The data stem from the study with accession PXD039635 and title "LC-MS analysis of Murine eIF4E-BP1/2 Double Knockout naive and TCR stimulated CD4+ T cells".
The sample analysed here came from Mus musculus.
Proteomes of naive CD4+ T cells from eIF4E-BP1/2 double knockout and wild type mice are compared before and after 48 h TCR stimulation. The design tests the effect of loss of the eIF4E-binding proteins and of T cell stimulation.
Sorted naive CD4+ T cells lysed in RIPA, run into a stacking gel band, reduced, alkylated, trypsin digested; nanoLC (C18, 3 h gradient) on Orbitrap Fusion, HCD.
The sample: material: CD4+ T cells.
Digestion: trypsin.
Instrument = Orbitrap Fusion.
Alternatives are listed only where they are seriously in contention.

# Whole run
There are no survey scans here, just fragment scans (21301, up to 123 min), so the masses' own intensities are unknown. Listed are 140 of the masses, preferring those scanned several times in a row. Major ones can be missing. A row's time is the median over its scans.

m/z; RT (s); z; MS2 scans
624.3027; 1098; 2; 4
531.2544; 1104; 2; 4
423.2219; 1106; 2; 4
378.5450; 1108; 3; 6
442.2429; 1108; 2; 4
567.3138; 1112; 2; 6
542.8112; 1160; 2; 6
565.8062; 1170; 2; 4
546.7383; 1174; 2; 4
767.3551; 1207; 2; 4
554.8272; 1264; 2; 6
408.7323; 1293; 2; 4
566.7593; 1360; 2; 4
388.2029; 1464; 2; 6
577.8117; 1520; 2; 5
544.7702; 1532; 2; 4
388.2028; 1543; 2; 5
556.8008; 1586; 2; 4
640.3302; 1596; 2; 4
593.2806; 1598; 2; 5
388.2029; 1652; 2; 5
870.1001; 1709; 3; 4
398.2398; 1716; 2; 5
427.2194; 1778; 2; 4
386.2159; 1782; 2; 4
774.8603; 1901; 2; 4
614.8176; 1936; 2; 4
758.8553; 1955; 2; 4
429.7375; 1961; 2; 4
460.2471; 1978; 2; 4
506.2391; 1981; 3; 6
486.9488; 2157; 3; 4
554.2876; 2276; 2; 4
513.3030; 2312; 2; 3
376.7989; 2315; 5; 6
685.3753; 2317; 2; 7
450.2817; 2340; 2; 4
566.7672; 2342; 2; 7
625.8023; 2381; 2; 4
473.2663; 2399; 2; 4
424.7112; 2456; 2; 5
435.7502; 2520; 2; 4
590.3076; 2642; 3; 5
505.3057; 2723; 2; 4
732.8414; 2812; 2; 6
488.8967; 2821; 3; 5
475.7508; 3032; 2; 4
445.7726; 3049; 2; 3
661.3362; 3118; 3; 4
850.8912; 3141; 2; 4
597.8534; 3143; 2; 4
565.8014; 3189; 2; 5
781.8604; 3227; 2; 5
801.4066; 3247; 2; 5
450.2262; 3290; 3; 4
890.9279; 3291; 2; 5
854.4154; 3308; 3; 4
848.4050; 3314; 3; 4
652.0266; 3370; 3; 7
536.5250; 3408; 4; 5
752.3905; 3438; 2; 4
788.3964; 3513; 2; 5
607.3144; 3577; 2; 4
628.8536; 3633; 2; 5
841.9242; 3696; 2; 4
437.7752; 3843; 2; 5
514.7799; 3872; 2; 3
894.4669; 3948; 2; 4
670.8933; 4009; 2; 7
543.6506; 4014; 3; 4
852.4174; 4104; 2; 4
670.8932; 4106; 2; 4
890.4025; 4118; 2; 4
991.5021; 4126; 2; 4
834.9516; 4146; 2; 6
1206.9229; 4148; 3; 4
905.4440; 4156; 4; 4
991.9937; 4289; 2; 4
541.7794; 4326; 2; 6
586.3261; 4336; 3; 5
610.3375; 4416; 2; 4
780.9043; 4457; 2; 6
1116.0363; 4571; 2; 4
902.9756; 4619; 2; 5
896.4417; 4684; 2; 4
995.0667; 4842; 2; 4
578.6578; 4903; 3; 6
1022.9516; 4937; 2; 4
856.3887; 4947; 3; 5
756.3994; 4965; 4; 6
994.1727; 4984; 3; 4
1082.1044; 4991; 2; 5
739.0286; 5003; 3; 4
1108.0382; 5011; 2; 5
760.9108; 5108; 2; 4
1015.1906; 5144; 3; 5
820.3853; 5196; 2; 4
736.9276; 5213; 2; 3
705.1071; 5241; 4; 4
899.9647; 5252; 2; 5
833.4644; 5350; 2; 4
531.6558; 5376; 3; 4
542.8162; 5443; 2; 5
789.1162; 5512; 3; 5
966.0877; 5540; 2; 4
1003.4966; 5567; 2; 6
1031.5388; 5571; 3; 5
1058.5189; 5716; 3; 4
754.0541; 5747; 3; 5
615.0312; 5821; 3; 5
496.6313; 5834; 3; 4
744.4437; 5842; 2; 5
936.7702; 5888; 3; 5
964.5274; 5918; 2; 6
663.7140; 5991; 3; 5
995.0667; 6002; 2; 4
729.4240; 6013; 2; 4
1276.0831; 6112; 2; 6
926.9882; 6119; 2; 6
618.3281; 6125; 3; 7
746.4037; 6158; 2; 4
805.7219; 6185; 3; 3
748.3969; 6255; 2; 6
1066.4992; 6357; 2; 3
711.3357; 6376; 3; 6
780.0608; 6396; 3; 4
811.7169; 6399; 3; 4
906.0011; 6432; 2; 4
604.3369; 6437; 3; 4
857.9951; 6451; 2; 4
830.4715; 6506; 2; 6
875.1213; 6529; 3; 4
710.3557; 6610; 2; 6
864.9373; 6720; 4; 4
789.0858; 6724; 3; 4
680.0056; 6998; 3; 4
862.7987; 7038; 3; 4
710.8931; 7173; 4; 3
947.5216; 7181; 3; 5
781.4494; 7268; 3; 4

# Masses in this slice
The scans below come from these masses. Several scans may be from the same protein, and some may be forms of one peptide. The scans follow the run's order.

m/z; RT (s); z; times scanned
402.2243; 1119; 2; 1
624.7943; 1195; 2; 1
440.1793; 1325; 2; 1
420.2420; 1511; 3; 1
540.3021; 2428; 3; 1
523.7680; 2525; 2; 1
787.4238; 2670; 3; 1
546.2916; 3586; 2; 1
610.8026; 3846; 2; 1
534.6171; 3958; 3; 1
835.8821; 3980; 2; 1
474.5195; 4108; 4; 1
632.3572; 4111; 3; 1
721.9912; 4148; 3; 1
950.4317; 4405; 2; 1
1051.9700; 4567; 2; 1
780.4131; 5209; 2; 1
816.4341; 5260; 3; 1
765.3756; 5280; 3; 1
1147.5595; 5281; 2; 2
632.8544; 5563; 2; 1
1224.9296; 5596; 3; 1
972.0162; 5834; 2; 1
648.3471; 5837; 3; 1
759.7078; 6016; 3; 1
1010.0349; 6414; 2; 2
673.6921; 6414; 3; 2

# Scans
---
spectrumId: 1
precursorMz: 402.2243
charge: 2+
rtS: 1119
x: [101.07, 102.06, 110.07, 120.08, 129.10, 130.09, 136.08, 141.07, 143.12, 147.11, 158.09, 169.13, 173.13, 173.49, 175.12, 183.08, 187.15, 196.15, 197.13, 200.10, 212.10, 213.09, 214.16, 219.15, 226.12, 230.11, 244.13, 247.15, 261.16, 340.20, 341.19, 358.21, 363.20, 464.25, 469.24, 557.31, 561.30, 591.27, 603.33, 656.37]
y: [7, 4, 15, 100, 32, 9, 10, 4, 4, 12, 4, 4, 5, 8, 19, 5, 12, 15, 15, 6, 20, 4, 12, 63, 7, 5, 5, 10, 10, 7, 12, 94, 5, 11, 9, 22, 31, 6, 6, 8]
Proposed peptide: FVAQPNK (prob. 0.99)
From: Protein mono-ADP-ribosyltransferase PARP3 (Parp3, Q3ULW8)
Peak identities:
* 101.07 = immonium Q
* 120.08 = immonium F
* 129.10 = y(1)-H2O
* 130.09 = y(1)-NH3
* 147.11 = y(1)
* 200.10 = int. AQ
* 212.10 = int. PN
* 219.15 = a(2)
* 226.12 = int. QP
* 244.13 = y(2)-NH3
* 247.15 = b(2)
* 261.16 = y(2)
* 340.20 = y(3)-H2O
* 341.19 = y(3)-NH3
* 358.21 = y(3)
* 469.24 = y(4)-NH3
* 557.31 = y(5)
* 656.37 = y(6)

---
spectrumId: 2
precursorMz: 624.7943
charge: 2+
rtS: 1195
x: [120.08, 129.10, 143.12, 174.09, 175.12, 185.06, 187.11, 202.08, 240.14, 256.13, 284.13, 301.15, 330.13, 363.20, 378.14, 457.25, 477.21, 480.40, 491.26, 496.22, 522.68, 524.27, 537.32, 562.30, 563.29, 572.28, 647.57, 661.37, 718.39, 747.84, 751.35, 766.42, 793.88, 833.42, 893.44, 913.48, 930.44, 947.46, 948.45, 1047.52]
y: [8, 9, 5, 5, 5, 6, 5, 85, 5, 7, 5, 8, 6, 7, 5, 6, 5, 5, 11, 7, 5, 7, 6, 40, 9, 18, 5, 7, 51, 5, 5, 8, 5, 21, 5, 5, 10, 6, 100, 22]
Proposed peptide: NSNPSTESVSAR (prob. 0.60) / none of these (prob. 0.40)
From: Uncharacterized protein C4orf54 homolog (E0CYV9), if the peptide is right
Peak identities:
* 174.09 = a(2)
* 175.12 = y(1)
* 185.06 = b(2)-NH3
* 202.08 = b(2)
* 524.27 = y(10)++
* 1047.52 = y(10)

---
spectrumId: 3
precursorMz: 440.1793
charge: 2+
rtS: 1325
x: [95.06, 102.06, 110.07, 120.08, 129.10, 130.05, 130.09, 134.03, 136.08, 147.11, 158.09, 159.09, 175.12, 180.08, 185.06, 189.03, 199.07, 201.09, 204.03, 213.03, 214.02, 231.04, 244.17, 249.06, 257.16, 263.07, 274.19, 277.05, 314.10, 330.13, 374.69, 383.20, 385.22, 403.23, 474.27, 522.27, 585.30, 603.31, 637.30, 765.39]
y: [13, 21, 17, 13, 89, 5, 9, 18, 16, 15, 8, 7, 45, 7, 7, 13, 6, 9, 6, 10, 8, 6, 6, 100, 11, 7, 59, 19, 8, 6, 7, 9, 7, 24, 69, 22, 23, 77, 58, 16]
Proposed peptide: DC(+58.01)EAEVR (prob. 0.99)
From: Serine/threonine-protein phosphatase 2A 65 kDa regulatory subunit A alpha isoform (Ppp2r1a, Q76MZ3) (or a close relative)
Peak identities:
* 102.06 = immonium E
* 158.09 = y(1)-NH3
* 175.12 = y(1)
* 201.09 = int. EA
* 249.06 = a(2)
* 257.16 = y(2)-NH3
* 274.19 = y(2)
* 277.05 = b(2)
* 330.13 = int. EAE
* 385.22 = y(3)-H2O
* 403.23 = y(3)
* 474.27 = y(4)
* 585.30 = y(5)-H2O
* 603.31 = y(5)

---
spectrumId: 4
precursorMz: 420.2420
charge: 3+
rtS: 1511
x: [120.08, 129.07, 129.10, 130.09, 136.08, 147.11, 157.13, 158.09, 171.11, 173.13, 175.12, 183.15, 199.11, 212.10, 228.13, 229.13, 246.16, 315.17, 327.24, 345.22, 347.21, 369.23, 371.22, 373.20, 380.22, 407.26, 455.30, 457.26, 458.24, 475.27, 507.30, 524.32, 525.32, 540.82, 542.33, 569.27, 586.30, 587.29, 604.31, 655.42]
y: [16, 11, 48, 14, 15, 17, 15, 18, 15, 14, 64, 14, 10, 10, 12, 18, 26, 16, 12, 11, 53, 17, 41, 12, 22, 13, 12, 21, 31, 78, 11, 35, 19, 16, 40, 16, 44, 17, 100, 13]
Proposed peptide: KVVQSLEQTAR (prob. 0.99)
From: Translin (Tsn, Q62348)
Peak identities:
* 158.09 = y(1)-NH3
* 175.12 = y(1)
* 228.13 = int. VQ
* 229.13 = y(2)-NH3
* 246.16 = y(2)
* 315.17 = int. VQS
* 327.24 = b(3)
* 347.21 = y(3)
* 455.30 = b(4)
* 457.26 = y(4)-H2O
* 458.24 = y(4)-NH3
* 475.27 = y(4)
* 524.32 = b(5)-H2O
* 542.33 = b(5)
* 586.30 = y(5)-H2O
* 604.31 = y(5)
* 655.42 = b(6)

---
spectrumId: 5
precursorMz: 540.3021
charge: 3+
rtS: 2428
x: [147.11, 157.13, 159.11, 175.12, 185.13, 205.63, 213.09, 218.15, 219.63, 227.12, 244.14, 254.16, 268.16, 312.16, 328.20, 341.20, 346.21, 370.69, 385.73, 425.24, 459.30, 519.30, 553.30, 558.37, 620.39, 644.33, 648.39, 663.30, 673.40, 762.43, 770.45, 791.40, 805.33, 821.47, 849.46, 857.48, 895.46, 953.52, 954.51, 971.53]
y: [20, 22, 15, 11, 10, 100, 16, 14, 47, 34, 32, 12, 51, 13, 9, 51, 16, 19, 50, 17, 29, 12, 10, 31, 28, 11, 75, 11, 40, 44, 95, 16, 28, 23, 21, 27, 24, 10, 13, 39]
Proposed peptide: SRPPPINSPDVLQAK (prob. 0.99)
From: Protein mono-ADP-ribosyltransferase PARP3 (Parp3, Q3ULW8)
Peak identities:
* 147.11 = y(1)
* 213.09 = int. PD
* 218.15 = y(2)
* 219.63 = b(4)++
* 227.12 = b(2)-NH3
* 244.14 = b(2)
* 268.16 = b(5)++
* 312.16 = int. PDV
* 328.20 = y(6)-H2O++
* 341.20 = b(3)
* 346.21 = y(3)
* 385.73 = y(7)++
* 425.24 = b(8)++
* 459.30 = y(4)
* 519.30 = int. PPPIN
* 553.30 = int. PDVLQ
* 558.37 = y(5)
* 620.39 = a(6)
* 648.39 = b(6)
* 673.40 = y(6)
* 762.43 = b(7)
* 770.45 = y(7)
* 821.47 = a(8)
* 849.46 = b(8)
* 857.48 = y(8)
* 953.52 = y(9)-H2O
* 971.53 = y(9)

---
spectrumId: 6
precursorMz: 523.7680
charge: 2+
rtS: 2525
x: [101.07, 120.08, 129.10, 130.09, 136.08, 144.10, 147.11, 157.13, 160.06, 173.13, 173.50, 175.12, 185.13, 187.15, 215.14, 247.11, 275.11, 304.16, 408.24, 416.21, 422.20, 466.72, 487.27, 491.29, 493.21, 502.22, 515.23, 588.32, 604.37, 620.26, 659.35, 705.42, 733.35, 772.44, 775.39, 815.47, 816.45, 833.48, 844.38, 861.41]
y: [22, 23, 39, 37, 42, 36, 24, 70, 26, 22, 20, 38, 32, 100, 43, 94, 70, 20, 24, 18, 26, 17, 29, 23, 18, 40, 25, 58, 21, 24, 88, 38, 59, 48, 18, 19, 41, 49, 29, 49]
Proposed peptide: C(+58.01)LIATGGTPR (prob. 0.99)
From: Apoptosis-inducing factor 1, mitochondrial (Aifm1, Q9Z0X1)
Peak identities:
* 175.12 = y(1)
* 247.11 = a(2)
* 275.11 = b(2)
* 487.27 = y(5)
* 588.32 = y(6)
* 659.35 = y(7)
* 772.44 = y(8)
Probable co-eluting peptide: TIQTLGSLSK, charge 2, m/z 524.31; its peaks: y(1) 147.11, b(2) 215.14, y(5) 491.29, y(6) 604.37, y(7) 705.42, y(8) 833.48

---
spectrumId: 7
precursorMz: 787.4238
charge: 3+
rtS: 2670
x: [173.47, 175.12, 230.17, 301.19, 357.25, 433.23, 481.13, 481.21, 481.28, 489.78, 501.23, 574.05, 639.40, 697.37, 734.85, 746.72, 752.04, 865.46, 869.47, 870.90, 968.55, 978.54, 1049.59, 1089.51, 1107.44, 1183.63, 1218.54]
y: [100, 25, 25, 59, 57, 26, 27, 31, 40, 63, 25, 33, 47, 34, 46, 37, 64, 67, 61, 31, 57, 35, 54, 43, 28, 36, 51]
Proposed peptide: SPRPTSAPAIAQSQVTEGPGAPIK (prob. 0.90)
From: Protein 4.1 (Epb41, P48193)
Peak identities:
* 357.25 = y(3)
* 433.23 = b(9)++
* 481.28 = int. PAIAQ
* 489.78 = b(10)++
* 639.40 = y(7)
* 697.37 = b(7)
* 865.46 = b(9)
* 869.47 = y(9)
* 968.55 = y(10)
* 978.54 = b(10)
* 1049.59 = b(11)
* 1183.63 = y(12)

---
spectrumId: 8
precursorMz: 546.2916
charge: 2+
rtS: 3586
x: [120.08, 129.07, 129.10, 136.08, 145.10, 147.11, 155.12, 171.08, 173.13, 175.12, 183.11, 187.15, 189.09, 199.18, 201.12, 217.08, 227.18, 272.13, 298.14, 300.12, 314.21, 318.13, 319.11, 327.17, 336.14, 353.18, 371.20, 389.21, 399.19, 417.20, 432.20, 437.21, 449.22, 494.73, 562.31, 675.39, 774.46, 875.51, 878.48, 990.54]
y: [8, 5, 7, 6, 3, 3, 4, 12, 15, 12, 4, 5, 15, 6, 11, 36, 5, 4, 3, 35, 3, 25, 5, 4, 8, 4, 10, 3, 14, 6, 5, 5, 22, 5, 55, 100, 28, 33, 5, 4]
Proposed peptide: TDTVIILC(+58.01)R (prob. 0.99)
From: Calcyclin-binding protein (Cacybp, Q9CXW3)
Peak identities:
* 173.13 = int. TV-CO
* 175.12 = y(1)
* 183.11 = int. TV-H2O
* 189.09 = a(2)
* 199.18 = int. II-CO
* 201.12 = int. TV
* 217.08 = b(2)
* 227.18 = int. II
* 300.12 = b(3)-H2O
* 314.21 = int. TVI
* 318.13 = b(3)
* 319.11 = y(2)-NH3
* 336.14 = y(2)
* 389.21 = a(4)
* 399.19 = b(4)-H2O
* 417.20 = b(4)
* 432.20 = y(3)-NH3
* 449.22 = y(3)
* 562.31 = y(4)
* 675.39 = y(5)
* 774.46 = y(6)
* 875.51 = y(7)
* 990.54 = y(8)

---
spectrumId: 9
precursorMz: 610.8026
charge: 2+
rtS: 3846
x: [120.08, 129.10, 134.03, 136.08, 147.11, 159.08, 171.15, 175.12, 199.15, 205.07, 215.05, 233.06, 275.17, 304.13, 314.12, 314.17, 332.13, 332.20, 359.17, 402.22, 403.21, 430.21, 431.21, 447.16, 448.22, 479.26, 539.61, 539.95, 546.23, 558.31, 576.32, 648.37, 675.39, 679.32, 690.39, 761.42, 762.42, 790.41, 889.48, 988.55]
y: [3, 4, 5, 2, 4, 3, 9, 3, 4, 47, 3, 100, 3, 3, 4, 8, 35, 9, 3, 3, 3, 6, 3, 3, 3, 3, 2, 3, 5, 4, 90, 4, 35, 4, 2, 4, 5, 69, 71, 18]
Proposed peptide: C(+58.01)AVVDVPFGGAK (prob. 0.99)
From: Glutamate dehydrogenase 1, mitochondrial (Glud1, P26443)
Peak identities:
* 120.08 = immonium F
* 129.10 = y(1)-H2O
* 134.03 = a(1)
* 147.11 = y(1)
* 171.15 = int. VV-CO
* 199.15 = int. VV
* 205.07 = a(2)
* 215.05 = b(2)-H2O
* 233.06 = b(2)
* 275.17 = y(3)
* 304.13 = a(3)
* 314.12 = b(3)-H2O
* 314.17 = int. VVD
* 332.13 = b(3)
* 332.20 = y(4)
* 359.17 = int. PFGG
* 430.21 = int. PFGGA
* 479.26 = y(5)
* 546.23 = b(5)
* 576.32 = y(6)
* 675.39 = y(7)
* 790.41 = y(8)
* 889.48 = y(9)
* 988.55 = y(10)

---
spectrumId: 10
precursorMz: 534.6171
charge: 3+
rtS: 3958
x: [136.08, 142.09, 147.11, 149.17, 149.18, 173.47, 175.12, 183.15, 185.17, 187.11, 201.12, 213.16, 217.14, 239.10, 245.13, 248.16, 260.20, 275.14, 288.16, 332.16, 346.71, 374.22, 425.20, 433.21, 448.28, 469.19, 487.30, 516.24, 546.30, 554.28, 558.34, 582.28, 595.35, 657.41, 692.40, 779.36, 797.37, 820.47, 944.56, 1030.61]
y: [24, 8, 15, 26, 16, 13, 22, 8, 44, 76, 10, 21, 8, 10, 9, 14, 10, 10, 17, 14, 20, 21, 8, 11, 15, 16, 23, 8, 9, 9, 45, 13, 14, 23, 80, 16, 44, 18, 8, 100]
Proposed peptide: VC(+58.01)AHITNIPFSITK (prob. 0.99)
From: RNA-binding protein 12 (Rbm12, Q8R4X3)
Peak identities:
* 147.11 = y(1)
* 248.16 = y(2)
* 332.16 = int. PFS
* 346.71 = y(6)++
* 448.28 = y(4)
* 469.19 = b(4)
* 546.30 = int. PFSIT
* 554.28 = a(5)
* 582.28 = b(5)
* 595.35 = y(5)
* 692.40 = y(6)
* 779.36 = b(7)-H2O
* 797.37 = b(7)

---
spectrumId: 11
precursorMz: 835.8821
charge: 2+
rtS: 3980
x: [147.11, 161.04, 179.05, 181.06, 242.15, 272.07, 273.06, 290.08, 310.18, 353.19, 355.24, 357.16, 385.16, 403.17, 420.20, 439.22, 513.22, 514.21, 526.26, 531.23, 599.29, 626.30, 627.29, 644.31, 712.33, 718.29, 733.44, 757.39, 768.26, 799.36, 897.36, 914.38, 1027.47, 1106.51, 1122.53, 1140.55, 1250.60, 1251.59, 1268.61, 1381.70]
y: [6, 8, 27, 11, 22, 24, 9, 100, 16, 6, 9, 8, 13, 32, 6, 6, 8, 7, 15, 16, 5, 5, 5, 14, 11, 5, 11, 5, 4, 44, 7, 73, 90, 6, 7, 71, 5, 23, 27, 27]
Proposed peptide: C(+58.01)QLQLLDSGESEYK (prob. 0.99)
From: Protein mono-ADP-ribosyltransferase PARP3 (Parp3, Q3ULW8)
Peak identities:
* 147.11 = y(1)
* 242.15 = int. QL
* 272.07 = b(2)-H2O
* 273.06 = b(2)-NH3
* 290.08 = b(2)
* 310.18 = y(2)
* 355.24 = int. LQL
* 385.16 = b(3)-H2O
* 403.17 = b(3)
* 439.22 = y(3)
* 513.22 = b(4)-H2O
* 514.21 = b(4)-NH3
* 526.26 = y(4)
* 531.23 = b(4)
* 626.30 = b(5)-H2O
* 627.29 = b(5)-NH3
* 644.31 = b(5)
* 757.39 = b(6)
* 799.36 = y(7)
* 897.36 = y(8)-NH3
* 914.38 = y(8)
* 1027.47 = y(9)
* 1122.53 = y(10)-H2O
* 1140.55 = y(10)
* 1250.60 = y(11)-H2O
* 1251.59 = y(11)-NH3
* 1268.61 = y(11)
* 1381.70 = y(12)

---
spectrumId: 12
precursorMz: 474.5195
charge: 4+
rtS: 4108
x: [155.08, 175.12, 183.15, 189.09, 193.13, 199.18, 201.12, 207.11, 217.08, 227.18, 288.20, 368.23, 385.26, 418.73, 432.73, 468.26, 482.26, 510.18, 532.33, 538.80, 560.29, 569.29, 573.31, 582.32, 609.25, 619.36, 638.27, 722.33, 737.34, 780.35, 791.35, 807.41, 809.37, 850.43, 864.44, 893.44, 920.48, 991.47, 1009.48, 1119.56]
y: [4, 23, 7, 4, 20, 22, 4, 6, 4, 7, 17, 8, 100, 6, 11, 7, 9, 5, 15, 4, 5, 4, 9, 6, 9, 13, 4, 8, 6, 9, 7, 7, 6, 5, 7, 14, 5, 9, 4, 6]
Proposed peptide: IIKPC(+58.01)NHVLSLSFPIR (prob. 0.99)
From: Glutamate dehydrogenase 1, mitochondrial (Glud1, P26443)
Peak identities:
* 175.12 = y(1)
* 193.13 = y(3)++
* 199.18 = a(2)
* 201.12 = int. LS
* 227.18 = b(2)
* 288.20 = y(2)
* 368.23 = y(3)-NH3
* 385.26 = y(3)
* 432.73 = b(7)++
* 482.26 = b(8)++
* 510.18 = int. PC(+58.01)NH
* 532.33 = y(4)
* 538.80 = b(9)++
* 573.31 = b(10)-H2O++
* 582.32 = b(10)++
* 609.25 = int. PC(+58.01)NHV
* 619.36 = y(5)
* 722.33 = int. PC(+58.01)NHVL
* 864.44 = b(7)

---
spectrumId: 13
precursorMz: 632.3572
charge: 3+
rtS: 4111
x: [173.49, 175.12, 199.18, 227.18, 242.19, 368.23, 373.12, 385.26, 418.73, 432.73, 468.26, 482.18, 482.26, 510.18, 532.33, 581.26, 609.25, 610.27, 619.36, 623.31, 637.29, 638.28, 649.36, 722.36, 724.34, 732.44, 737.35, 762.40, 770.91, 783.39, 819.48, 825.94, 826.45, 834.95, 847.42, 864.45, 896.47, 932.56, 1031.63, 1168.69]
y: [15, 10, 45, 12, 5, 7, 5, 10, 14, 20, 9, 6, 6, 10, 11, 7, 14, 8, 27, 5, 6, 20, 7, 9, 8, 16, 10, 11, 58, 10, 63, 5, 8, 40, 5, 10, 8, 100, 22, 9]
The same neutral mass as scan 12, at another charge and at about the same time. Recurring here: scan 12's b(2), b(7), b(7)++, b(8)++, y(1), y(3), y(4) and y(5).
Proposed peptide: IIKPC(+58.01)NHVLSLSFPIR (prob. 0.99)
From: Glutamate dehydrogenase 1, mitochondrial (Glud1, P26443)
Peak identities:
* 175.12 = y(1)
* 199.18 = a(2)
* 227.18 = b(2)
* 242.19 = int. IK
* 368.23 = y(3)-NH3
* 373.12 = int. PC(+58.01)N
* 385.26 = y(3)
* 432.73 = b(7)++
* 482.26 = b(8)++
* 510.18 = int. PC(+58.01)NH
* 532.33 = y(4)
* 609.25 = int. PC(+58.01)NHV
* 619.36 = y(5)
* 732.44 = y(6)
* 762.40 = y(13)-NH3++
* 770.91 = y(13)++
* 819.48 = y(7)
* 825.94 = y(14)-H2O++
* 826.45 = y(14)-NH3++
* 834.95 = y(14)++
* 847.42 = b(7)-NH3
* 864.45 = b(7)
* 932.56 = y(8)
* 1031.63 = y(9)
* 1168.69 = y(10)

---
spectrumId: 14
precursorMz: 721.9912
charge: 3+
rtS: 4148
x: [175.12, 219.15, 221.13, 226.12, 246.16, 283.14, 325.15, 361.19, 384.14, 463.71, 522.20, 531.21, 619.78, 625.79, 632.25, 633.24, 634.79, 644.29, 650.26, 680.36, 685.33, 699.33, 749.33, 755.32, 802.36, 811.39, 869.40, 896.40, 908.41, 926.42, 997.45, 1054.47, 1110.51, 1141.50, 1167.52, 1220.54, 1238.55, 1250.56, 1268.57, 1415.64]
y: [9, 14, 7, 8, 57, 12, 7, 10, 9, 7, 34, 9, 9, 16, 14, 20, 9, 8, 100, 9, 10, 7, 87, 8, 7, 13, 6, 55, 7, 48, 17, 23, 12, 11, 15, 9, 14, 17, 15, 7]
Proposed peptide: GPQLFHMDPSGTFVQC(+58.01)DAR (prob. 0.99)
From: Proteasome subunit alpha type-5 (Psma5, Q9Z2U1)
Peak identities:
* 175.12 = y(1)
* 226.12 = int. PQ
* 246.16 = y(2)
* 283.14 = b(3)
* 361.19 = y(3)
* 384.14 = int. HMD
* 463.71 = b(8)++
* 522.20 = y(4)
* 531.21 = int. FHMD
* 619.78 = y(11)++
* 625.79 = b(12)-H2O++
* 632.25 = y(5)-H2O
* 633.24 = y(5)-NH3
* 634.79 = b(12)++
* 650.26 = y(5)
* 680.36 = b(6)
* 699.33 = b(13)-H2O++
* 749.33 = y(6)
* 811.39 = b(7)
* 896.40 = y(7)
* 908.41 = b(8)-H2O
* 926.42 = b(8)
* 997.45 = y(8)
* 1054.47 = y(9)
* 1110.51 = b(10)
* 1141.50 = y(10)
* 1167.52 = b(11)
* 1220.54 = y(11)-H2O
* 1238.55 = y(11)
* 1250.56 = b(12)-H2O
* 1268.57 = b(12)
* 1415.64 = b(13)

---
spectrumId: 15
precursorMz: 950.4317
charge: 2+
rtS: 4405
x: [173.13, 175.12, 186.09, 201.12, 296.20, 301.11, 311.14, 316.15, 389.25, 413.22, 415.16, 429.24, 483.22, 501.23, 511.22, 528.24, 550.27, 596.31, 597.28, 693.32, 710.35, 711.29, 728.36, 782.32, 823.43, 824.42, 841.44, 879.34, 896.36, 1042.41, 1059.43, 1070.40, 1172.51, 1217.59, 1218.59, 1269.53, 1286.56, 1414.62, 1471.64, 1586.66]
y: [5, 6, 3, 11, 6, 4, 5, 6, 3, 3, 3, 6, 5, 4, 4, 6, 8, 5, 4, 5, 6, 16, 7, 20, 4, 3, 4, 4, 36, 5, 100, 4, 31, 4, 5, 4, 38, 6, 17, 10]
Proposed peptide: LSLDGQNIYNAC(+58.01)C(+58.01)TLR (prob. 0.99)
From: Polypyrimidine tract-binding protein 1 (Ptbp1, P17225)
Peak identities:
* 173.13 = a(2)
* 175.12 = y(1)
* 186.09 = int. GQ
* 201.12 = b(2)
* 296.20 = b(3)-H2O
* 301.11 = int. DGQ
* 316.15 = int. SLD
* 389.25 = y(3)
* 413.22 = int. GQNI
* 415.16 = int. DGQN
* 429.24 = b(4)
* 550.27 = y(4)
* 596.31 = b(6)-H2O
* 597.28 = b(6)-NH3
* 710.35 = b(7)-H2O
* 728.36 = b(7)
* 782.32 = y(6)
* 823.43 = b(8)-H2O
* 824.42 = b(8)-NH3
* 841.44 = b(8)
* 879.34 = y(7)-NH3
* 896.36 = y(7)
* 1042.41 = y(8)-NH3
* 1059.43 = y(8)
* 1172.51 = y(9)
* 1269.53 = y(10)-NH3
* 1286.56 = y(10)
* 1414.62 = y(11)
* 1471.64 = y(12)
* 1586.66 = y(13)

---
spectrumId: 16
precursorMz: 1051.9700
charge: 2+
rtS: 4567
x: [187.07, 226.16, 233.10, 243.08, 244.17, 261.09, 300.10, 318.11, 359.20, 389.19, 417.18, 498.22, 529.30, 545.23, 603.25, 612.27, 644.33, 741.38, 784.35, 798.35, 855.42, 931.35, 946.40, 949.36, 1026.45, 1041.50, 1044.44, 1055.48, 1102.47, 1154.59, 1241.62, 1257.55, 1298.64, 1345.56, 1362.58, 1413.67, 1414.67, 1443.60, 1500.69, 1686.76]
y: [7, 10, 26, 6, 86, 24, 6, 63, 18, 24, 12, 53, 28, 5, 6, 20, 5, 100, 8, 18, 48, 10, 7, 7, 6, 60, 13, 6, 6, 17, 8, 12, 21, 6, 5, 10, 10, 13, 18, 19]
Proposed peptide: C(+58.01)VGVGESDGSIWNPDGIDPK (prob. 0.99)
From: Glutamate dehydrogenase 1, mitochondrial (Glud1, P26443)
Peak identities:
* 187.07 = int. GE
* 226.16 = y(2)-H2O
* 233.10 = a(2)
* 243.08 = b(2)-H2O
* 244.17 = y(2)
* 261.09 = b(2)
* 300.10 = b(3)-H2O
* 318.11 = b(3)
* 359.20 = y(3)
* 389.19 = a(4)
* 417.18 = b(4)
* 498.22 = int. PDGID
* 529.30 = y(5)
* 603.25 = b(6)
* 644.33 = y(6)
* 741.38 = y(7)
* 855.42 = y(8)
* 931.35 = b(10)-H2O
* 949.36 = b(10)
* 1041.50 = y(9)
* 1044.44 = b(11)-H2O
* 1154.59 = y(10)
* 1241.62 = y(11)
* 1298.64 = y(12)
* 1345.56 = b(13)-NH3
* 1362.58 = b(13)
* 1413.67 = y(13)
* 1414.67 = y(13) isotope
* 1500.69 = y(14)
* 1686.76 = y(16)

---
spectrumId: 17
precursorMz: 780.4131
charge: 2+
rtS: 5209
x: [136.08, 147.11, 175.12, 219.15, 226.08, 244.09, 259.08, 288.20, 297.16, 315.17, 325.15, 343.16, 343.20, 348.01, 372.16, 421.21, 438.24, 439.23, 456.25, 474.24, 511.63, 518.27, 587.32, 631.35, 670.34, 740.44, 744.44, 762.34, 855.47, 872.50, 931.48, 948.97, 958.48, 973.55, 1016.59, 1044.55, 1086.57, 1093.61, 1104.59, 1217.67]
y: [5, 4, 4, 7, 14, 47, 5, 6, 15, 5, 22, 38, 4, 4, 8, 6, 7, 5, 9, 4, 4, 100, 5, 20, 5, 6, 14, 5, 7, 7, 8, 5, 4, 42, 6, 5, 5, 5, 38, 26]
Proposed peptide: ENVIMTQILPC(+58.01)IK (prob. 0.99)
From: Serine/threonine-protein phosphatase 2A 65 kDa regulatory subunit A alpha isoform (Ppp2r1a, Q76MZ3)
Peak identities:
* 147.11 = y(1)
* 226.08 = b(2)-H2O
* 244.09 = b(2)
* 259.08 = int. PC(+58.01)
* 315.17 = a(3)
* 325.15 = b(3)-H2O
* 343.16 = b(3)
* 372.16 = int. LPC(+58.01)
* 421.21 = y(3)
* 438.24 = b(4)-H2O
* 456.25 = b(4)
* 518.27 = y(4)
* 631.35 = y(5)
* 744.44 = y(6)
* 855.47 = y(7)-NH3
* 872.50 = y(7)
* 973.55 = y(8)
* 1086.57 = y(9)-H2O
* 1104.59 = y(9)
* 1217.67 = y(10)

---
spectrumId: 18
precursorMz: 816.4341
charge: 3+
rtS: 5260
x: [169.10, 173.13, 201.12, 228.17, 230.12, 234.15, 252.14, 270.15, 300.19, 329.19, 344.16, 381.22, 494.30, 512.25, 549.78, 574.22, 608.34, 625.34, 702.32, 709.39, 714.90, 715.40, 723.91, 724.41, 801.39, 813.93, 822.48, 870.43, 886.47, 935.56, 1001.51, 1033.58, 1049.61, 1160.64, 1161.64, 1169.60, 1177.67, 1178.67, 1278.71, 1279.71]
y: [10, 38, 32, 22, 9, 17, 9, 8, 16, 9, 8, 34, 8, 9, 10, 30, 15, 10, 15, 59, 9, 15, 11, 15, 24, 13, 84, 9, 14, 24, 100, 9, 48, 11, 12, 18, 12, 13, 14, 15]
Proposed peptide: TVVKPC(+58.01)SLDPATQNLITNIFSK (prob. 0.99)
From: Protein mono-ADP-ribosyltransferase PARP3 (Parp3, Q3ULW8)
Peak identities:
* 169.10 = int. PA
* 173.13 = a(2)
* 201.12 = b(2)
* 228.17 = int. VK
* 230.12 = int. TQ
* 234.15 = y(2)
* 252.14 = int. PAT-H2O
* 270.15 = int. PAT
* 300.19 = b(3)
* 329.19 = int. ITN
* 344.16 = int. TQN
* 381.22 = y(3)
* 494.30 = y(4)
* 512.25 = int. PATQN
* 549.78 = b(10)++
* 574.22 = int. PC(+58.01)SLD
* 608.34 = y(5)
* 625.34 = int. PATQNL
* 709.39 = y(6)
* 714.90 = y(13)-H2O++
* 715.40 = y(13)-NH3++
* 723.91 = y(13)++
* 724.41 = y(13)++ isotope
* 822.48 = y(7)
* 886.47 = b(8)
* 935.56 = y(8)
* 1001.51 = b(9)
* 1049.61 = y(9)
* 1160.64 = y(10)-NH3
* 1161.64 = y(10)-NH3 isotope
* 1169.60 = b(11)
* 1177.67 = y(10)
* 1178.67 = y(10) isotope
* 1278.71 = y(11)
* 1279.71 = y(11) isotope

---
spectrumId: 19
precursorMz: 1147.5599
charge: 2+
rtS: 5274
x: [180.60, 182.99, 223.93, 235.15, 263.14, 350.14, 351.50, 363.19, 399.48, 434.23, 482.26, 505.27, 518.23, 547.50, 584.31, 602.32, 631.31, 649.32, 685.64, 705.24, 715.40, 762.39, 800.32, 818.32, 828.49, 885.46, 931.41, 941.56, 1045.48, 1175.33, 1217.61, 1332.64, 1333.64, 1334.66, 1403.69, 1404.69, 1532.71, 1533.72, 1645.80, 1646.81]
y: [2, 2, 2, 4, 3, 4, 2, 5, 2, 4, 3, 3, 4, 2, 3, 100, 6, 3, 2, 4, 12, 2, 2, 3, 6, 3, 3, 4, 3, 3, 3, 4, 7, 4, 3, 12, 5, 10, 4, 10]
Proposed peptide: VYEGSILEADC(+58.01)DILIPAASEK (prob. 0.99)
From: Glutamate dehydrogenase 1, mitochondrial (Glud1, P26443)
Peak identities:
* 235.15 = a(2)
* 263.14 = b(2)
* 350.14 = int. YEG
* 363.19 = y(3)
* 434.23 = y(4)
* 505.27 = y(5)
* 518.23 = b(5)-H2O
* 584.31 = y(6)-H2O
* 602.32 = y(6)
* 631.31 = b(6)-H2O
* 649.32 = b(6)
* 715.40 = y(7)
* 762.39 = b(7)
* 828.49 = y(8)
* 941.56 = y(9)
* 1217.61 = y(11)
* 1332.64 = y(12)
* 1403.69 = y(13)
* 1532.71 = y(14)
* 1645.80 = y(15)

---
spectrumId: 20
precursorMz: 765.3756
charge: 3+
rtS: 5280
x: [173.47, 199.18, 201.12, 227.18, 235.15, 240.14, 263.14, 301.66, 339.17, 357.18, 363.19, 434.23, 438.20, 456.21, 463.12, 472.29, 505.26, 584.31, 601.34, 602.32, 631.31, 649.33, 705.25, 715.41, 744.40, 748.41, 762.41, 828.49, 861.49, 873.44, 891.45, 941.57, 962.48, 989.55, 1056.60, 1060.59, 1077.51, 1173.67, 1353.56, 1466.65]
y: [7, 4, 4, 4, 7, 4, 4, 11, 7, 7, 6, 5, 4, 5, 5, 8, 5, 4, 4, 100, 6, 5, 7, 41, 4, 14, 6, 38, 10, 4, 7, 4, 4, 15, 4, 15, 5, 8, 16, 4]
Same neutral mass as scan 19, at another charge and at about the same time. The peaks in common include scan 19's b(7), y(3), y(4), y(5), y(6), y(7), y(8) and y(9).
Proposed peptide: VYEGSILEADC(+58.01)DILIPAASEK (prob. 0.99)
From: Glutamate dehydrogenase 1, mitochondrial (Glud1, P26443)
Peak identities:
* 199.18 = int. IL-CO
* 201.12 = int. SI
* 227.18 = int. IL
* 235.15 = a(2)
* 240.14 = int. PAA
* 263.14 = b(2)
* 301.66 = y(6)++
* 363.19 = y(3)
* 434.23 = y(4)
* 456.21 = int. PAASE
* 463.12 = int. ADC(+58.01)D
* 505.26 = y(5)
* 584.31 = y(6)-H2O
* 602.32 = y(6)
* 631.31 = b(6)-H2O
* 649.33 = b(6)
* 715.41 = y(7)
* 744.40 = b(7)-H2O
* 762.41 = b(7)
* 828.49 = y(8)
* 873.44 = b(8)-H2O
* 891.45 = b(8)
* 941.57 = y(9)
* 962.48 = b(9)
* 1056.60 = y(10)
* 1077.51 = b(10)
* 1353.56 = b(12)
* 1466.65 = b(13)

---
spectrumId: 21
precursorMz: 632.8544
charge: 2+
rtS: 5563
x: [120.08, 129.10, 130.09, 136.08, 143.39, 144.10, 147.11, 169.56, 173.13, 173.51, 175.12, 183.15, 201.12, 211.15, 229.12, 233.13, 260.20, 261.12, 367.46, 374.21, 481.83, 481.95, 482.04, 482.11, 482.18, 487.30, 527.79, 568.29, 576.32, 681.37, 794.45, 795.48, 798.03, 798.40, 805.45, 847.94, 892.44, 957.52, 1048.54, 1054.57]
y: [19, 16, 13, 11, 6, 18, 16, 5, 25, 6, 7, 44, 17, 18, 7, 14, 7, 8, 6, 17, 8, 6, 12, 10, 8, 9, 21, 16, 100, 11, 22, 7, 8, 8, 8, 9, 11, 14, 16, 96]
Proposed peptide: LPPYLIFC(+58.01)IK (prob. 0.99)
From: Ubiquitin carboxyl-terminal hydrolase 39 (Usp39, Q3TIX9)
Peak identities:
* 120.08 = immonium F
* 129.10 = y(1)-H2O
* 130.09 = y(1)-NH3
* 136.08 = immonium Y
* 147.11 = y(1)
* 183.15 = a(2)
* 211.15 = b(2)
* 233.13 = int. PY-CO
* 260.20 = y(2)
* 261.12 = int. PY
* 374.21 = int. PYL
* 487.30 = int. PYLI
* 527.79 = y(8)++
* 568.29 = y(4)
* 576.32 = y(9)++
* 681.37 = y(5)
* 794.45 = y(6)
* 957.52 = y(7)
* 1054.57 = y(8)

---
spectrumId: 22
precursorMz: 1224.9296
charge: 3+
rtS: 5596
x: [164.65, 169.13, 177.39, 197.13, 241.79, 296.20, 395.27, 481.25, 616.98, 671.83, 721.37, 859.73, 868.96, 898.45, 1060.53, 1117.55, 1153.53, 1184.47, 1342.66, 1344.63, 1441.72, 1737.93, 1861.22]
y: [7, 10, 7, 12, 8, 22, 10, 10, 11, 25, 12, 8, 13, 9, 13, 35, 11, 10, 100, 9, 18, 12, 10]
Proposed peptide: GQTEPDPAQDIELELDGQPVVVPQGPPVQC(+58.01)PSFK (prob. 0.60) / none of these (prob. 0.40)
From: Protein mono-ADP-ribosyltransferase PARP3 (Parp3, Q3ULW8), if the peptide is right
Peak identities:
* 169.13 = int. PV-CO
* 197.13 = int. PV
* 296.20 = int. PVV
* 395.27 = int. PVVV
* 671.83 = y(12)++
* 721.37 = y(13)++
* 868.96 = y(16)++
* 1060.53 = y(9)
* 1117.55 = y(10)
* 1342.66 = y(12)
* 1441.72 = y(13)

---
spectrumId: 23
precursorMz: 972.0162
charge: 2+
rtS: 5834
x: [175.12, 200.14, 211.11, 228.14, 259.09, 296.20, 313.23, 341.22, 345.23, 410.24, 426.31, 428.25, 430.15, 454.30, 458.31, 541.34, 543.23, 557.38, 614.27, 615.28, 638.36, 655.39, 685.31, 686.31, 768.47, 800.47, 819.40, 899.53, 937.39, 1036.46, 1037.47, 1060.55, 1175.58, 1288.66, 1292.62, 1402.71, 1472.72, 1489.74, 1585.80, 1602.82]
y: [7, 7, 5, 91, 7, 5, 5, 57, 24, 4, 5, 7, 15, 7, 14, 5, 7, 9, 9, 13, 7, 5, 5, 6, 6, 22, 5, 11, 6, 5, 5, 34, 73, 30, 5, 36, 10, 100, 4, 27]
Proposed peptide: LNIISNLDC(+58.01)VNEVIGIR (prob. 0.99)
From: Serine/threonine-protein phosphatase 2A 65 kDa regulatory subunit A alpha isoform (Ppp2r1a, Q76MZ3) (or a close relative)
Peak identities:
* 175.12 = y(1)
* 200.14 = a(2)
* 211.11 = b(2)-NH3
* 228.14 = b(2)
* 313.23 = a(3)
* 341.22 = b(3)
* 345.23 = y(3)
* 426.31 = a(4)
* 428.25 = int. NIIS
* 454.30 = b(4)
* 458.31 = y(4)
* 541.34 = b(5)
* 557.38 = y(5)
* 638.36 = b(6)-NH3
* 655.39 = b(6)
* 768.47 = b(7)
* 800.47 = y(7)
* 899.53 = y(8)
* 1060.55 = y(9)
* 1175.58 = y(10)
* 1288.66 = y(11)
* 1402.71 = y(12)
* 1472.72 = y(13)-NH3
* 1489.74 = y(13)
* 1585.80 = y(14)-NH3
* 1602.82 = y(14)

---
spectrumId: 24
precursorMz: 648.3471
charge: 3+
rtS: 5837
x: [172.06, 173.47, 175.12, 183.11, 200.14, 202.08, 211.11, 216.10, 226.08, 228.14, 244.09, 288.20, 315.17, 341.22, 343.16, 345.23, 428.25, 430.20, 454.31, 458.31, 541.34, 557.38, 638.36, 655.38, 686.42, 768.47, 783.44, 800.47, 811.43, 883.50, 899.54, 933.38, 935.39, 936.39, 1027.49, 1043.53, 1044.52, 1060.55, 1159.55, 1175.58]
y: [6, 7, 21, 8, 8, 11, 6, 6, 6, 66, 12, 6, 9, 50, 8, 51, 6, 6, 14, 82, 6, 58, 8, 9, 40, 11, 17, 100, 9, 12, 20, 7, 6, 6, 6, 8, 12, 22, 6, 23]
Same neutral mass as scan 23, at another charge and at about the same time. Recurring here: scan 23's y(1), y(3), y(4), y(5), y(7), y(8), y(9) and y(10).
Proposed peptide: LNIISNLDC(+58.01)VNEVIGIR (prob. 0.99)
From: Serine/threonine-protein phosphatase 2A 65 kDa regulatory subunit A alpha isoform (Ppp2r1a, Q76MZ3) (or a close relative)
Peak identities:
* 175.12 = y(1)
* 200.14 = a(2)
* 202.08 = int. SN
* 211.11 = b(2)-NH3
* 216.10 = int. NE-CO
* 226.08 = int. NE-H2O
* 228.14 = b(2)
* 244.09 = int. NE
* 288.20 = y(2)
* 315.17 = int. ISN
* 341.22 = b(3)
* 343.16 = int. NLD
* 345.23 = y(3)
* 428.25 = int. NIIS
* 430.20 = int. SNLD
* 454.31 = b(4)
* 458.31 = y(4)
* 541.34 = b(5)
* 557.38 = y(5)
* 638.36 = b(6)-NH3
* 655.38 = b(6)
* 686.42 = y(6)
* 768.47 = b(7)
* 783.44 = y(7)-NH3
* 800.47 = y(7)
* 883.50 = b(8)
* 899.54 = y(8)
* 1027.49 = b(9)-NH3
* 1043.53 = y(9)-NH3
* 1044.52 = b(9)
* 1060.55 = y(9)
* 1175.58 = y(10)

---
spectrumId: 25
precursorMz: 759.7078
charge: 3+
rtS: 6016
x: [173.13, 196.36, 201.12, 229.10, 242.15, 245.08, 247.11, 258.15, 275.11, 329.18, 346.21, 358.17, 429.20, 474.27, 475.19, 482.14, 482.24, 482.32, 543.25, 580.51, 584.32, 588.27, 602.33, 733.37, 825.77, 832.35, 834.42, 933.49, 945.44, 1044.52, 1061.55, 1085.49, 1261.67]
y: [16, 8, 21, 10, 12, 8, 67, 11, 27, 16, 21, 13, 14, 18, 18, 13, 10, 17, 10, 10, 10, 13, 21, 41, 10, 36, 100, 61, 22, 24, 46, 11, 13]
Proposed peptide: C(+58.01)IEALDELASLQVTMQQAQK (prob. 0.99)
From: PC4 and SFRS1-interacting protein (Psip1, Q99JF8)
Peak identities:
* 173.13 = int. SL-CO
* 201.12 = int. SL
* 242.15 = int. LQ
* 247.11 = a(2)
* 258.15 = y(2)-NH3
* 275.11 = b(2)
* 329.18 = y(3)-NH3
* 346.21 = y(3)
* 358.17 = int. LDE
* 429.20 = int. EALD
* 474.27 = y(4)
* 475.19 = b(4)
* 588.27 = b(5)
* 602.33 = y(5)
* 733.37 = y(6)
* 832.35 = b(7)
* 834.42 = y(7)
* 933.49 = y(8)
* 945.44 = b(8)
* 1044.52 = y(9)-NH3
* 1061.55 = y(9)
* 1085.49 = b(10)-H2O
* 1261.67 = y(11)

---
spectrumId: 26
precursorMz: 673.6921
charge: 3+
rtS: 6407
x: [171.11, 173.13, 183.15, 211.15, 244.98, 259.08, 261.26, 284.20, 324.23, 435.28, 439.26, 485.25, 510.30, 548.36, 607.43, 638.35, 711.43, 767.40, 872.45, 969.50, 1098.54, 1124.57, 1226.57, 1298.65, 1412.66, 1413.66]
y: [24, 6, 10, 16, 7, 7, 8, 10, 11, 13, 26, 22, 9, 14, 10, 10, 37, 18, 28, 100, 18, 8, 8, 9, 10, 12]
Proposed peptide: AVLPLLDAQEPC(+58.01)YLLFR (prob. 0.99)
From: Twinfilin-2 (Twf2, Q9Z0P5)
Peak identities:
* 171.11 = b(2)
* 183.15 = int. LP-CO
* 211.15 = int. LP
* 259.08 = int. PC(+58.01)
* 284.20 = b(3)
* 324.23 = int. LPL
* 435.28 = y(3)
* 439.26 = int. PLLD
* 485.25 = y(7)++
* 510.30 = int. PLLDA
* 548.36 = y(4)
* 607.43 = b(6)
* 711.43 = y(5)
* 872.45 = y(6)
* 969.50 = y(7)
* 1098.54 = y(8)
* 1412.66 = y(11)
* 1413.66 = y(11) isotope

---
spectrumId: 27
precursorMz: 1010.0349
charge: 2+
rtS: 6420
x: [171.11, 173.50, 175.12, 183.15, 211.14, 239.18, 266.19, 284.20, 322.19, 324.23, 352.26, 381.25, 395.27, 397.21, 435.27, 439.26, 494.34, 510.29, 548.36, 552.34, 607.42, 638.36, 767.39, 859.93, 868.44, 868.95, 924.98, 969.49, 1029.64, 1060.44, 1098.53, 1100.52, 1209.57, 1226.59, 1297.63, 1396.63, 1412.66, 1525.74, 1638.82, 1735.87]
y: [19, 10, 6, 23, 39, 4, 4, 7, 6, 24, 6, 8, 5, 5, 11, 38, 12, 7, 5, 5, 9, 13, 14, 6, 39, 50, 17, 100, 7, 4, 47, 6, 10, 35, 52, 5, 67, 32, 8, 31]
Same neutral mass as scan 26, in a different charge state and at about the same time. Shared peaks include that scan's b(2), b(3), b(6), y(3), y(4), y(7), y(8) and y(11).
Proposed peptide: AVLPLLDAQEPC(+58.01)YLLFR (prob. 0.99)
From: Twinfilin-2 (Twf2, Q9Z0P5)
Peak identities:
* 171.11 = b(2)
* 175.12 = y(1)
* 183.15 = int. LP-CO
* 211.14 = int. LP
* 266.19 = b(3)-H2O
* 284.20 = b(3)
* 322.19 = y(2)
* 324.23 = int. LPL
* 381.25 = b(4)
* 435.27 = y(3)
* 439.26 = int. PLLD
* 494.34 = b(5)
* 510.29 = int. PLLDA
* 548.36 = y(4)
* 607.42 = b(6)
* 638.36 = int. PLLDAQ
* 859.93 = y(14)-NH3++
* 868.44 = y(14)++
* 868.95 = y(14)++ isotope
* 924.98 = y(15)++
* 969.49 = y(7)
* 1098.53 = y(8)
* 1209.57 = y(9)-NH3
* 1226.59 = y(9)
* 1297.63 = y(10)
* 1412.66 = y(11)
* 1525.74 = y(12)
* 1638.82 = y(13)
* 1735.87 = y(14)

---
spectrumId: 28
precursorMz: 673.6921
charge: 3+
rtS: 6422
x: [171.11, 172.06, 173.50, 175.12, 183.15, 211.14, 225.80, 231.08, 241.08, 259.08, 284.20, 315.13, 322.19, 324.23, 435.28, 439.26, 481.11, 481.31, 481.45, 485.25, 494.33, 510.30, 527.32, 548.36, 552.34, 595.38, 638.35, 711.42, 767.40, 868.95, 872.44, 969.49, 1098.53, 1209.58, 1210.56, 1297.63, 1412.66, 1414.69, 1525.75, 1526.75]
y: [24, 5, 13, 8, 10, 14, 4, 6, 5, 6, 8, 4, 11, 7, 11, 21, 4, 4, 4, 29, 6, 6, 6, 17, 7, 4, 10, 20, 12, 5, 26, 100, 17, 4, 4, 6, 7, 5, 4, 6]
The same precursor as scan 26 and at about the same time. Shared peaks include scan 26's y(3), y(4), y(5), y(6), y(7), y(7)++, y(8) and y(11).
Proposed peptide: AVLPLLDAQEPC(+58.01)YLLFR (prob. 0.99)
From: Twinfilin-2 (Twf2, Q9Z0P5)
Peak identities:
* 171.11 = b(2)
* 175.12 = y(1)
* 183.15 = int. LP-CO
* 211.14 = int. LP
* 231.08 = int. PC(+58.01)-CO
* 259.08 = int. PC(+58.01)
* 284.20 = b(3)
* 315.13 = int. DAQ
* 322.19 = y(2)
* 435.28 = y(3)
* 439.26 = int. PLLD
* 485.25 = y(7)++
* 494.33 = b(5)
* 510.30 = int. PLLDA
* 548.36 = y(4)
* 638.35 = int. PLLDAQ
* 711.42 = y(5)
* 872.44 = y(6)
* 969.49 = y(7)
* 1098.53 = y(8)
* 1209.58 = y(9)-NH3
* 1297.63 = y(10)
* 1412.66 = y(11)
* 1525.75 = y(12)
* 1526.75 = y(12) isotope

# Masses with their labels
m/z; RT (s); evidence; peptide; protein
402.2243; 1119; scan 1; FVAQPNK; Parp3
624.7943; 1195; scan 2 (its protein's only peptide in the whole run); NSNPSTESVSAR (uncertain); Uncharacterized protein C4orf54 homolog (E0CYV9), if the peptide is right (rests on one peptide)
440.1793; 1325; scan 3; DC(+58.01)EAEVR; Ppp2r1a (or a close relative)
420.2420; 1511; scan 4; KVVQSLEQTAR; Tsn
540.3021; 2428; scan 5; SRPPPINSPDVLQAK; Parp3
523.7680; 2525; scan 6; C(+58.01)LIATGGTPR; Aifm1
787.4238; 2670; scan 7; SPRPTSAPAIAQSQVTEGPGAPIK; Epb41
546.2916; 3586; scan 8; TDTVIILC(+58.01)R; Cacybp
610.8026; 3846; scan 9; C(+58.01)AVVDVPFGGAK; Glud1
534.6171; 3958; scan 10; VC(+58.01)AHITNIPFSITK; Rbm12
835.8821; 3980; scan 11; C(+58.01)QLQLLDSGESEYK; Parp3
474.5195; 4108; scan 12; IIKPC(+58.01)NHVLSLSFPIR; Glud1
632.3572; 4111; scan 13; IIKPC(+58.01)NHVLSLSFPIR; Glud1
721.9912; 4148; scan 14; GPQLFHMDPSGTFVQC(+58.01)DAR; Psma5
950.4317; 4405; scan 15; LSLDGQNIYNAC(+58.01)C(+58.01)TLR; Ptbp1
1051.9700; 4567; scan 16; C(+58.01)VGVGESDGSIWNPDGIDPK; Glud1
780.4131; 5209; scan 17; ENVIMTQILPC(+58.01)IK; Ppp2r1a
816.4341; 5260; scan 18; TVVKPC(+58.01)SLDPATQNLITNIFSK; Parp3
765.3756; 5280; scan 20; VYEGSILEADC(+58.01)DILIPAASEK; Glud1
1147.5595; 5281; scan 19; VYEGSILEADC(+58.01)DILIPAASEK; Glud1
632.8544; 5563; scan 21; LPPYLIFC(+58.01)IK; Usp39
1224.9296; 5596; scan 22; GQTEPDPAQDIELELDGQPVVVPQGPPVQC(+58.01)PSFK (uncertain); Parp3, if the peptide is right
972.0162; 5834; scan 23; LNIISNLDC(+58.01)VNEVIGIR; Ppp2r1a (or a close relative)
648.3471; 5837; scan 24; LNIISNLDC(+58.01)VNEVIGIR; Ppp2r1a (or a close relative)
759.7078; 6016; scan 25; C(+58.01)IEALDELASLQVTMQQAQK; Psip1
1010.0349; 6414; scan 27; AVLPLLDAQEPC(+58.01)YLLFR; Twf2
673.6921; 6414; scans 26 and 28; AVLPLLDAQEPC(+58.01)YLLFR; Twf2

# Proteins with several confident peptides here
- Scans 1, 5, 11 and 18: 4 peptides of Protein mono-ADP-ribosyltransferase PARP3 (Parp3, Q3ULW8). These scans cover residues 140-146, 177-198, 267-281 and 324-337 of its 533 residues. Scan 22 may belong here too.
- Scans 3, 17, 23 and 24: 3 peptides of Serine/threonine-protein phosphatase 2A 65 kDa regulatory subunit A alpha isoform (Ppp2r1a, Q76MZ3). These scans cover residues 293-299, 319-331 and 382-398 of its 589 residues. 2 of the peptides could also come from a close relative.
- Scans 9, 12, 13, 16, 19 and 20: 4 peptides of Glutamate dehydrogenase 1, mitochondrial (Glud1, P26443). These scans cover residues 108-123, 172-183, 327-346 and 366-386 of its 558 residues.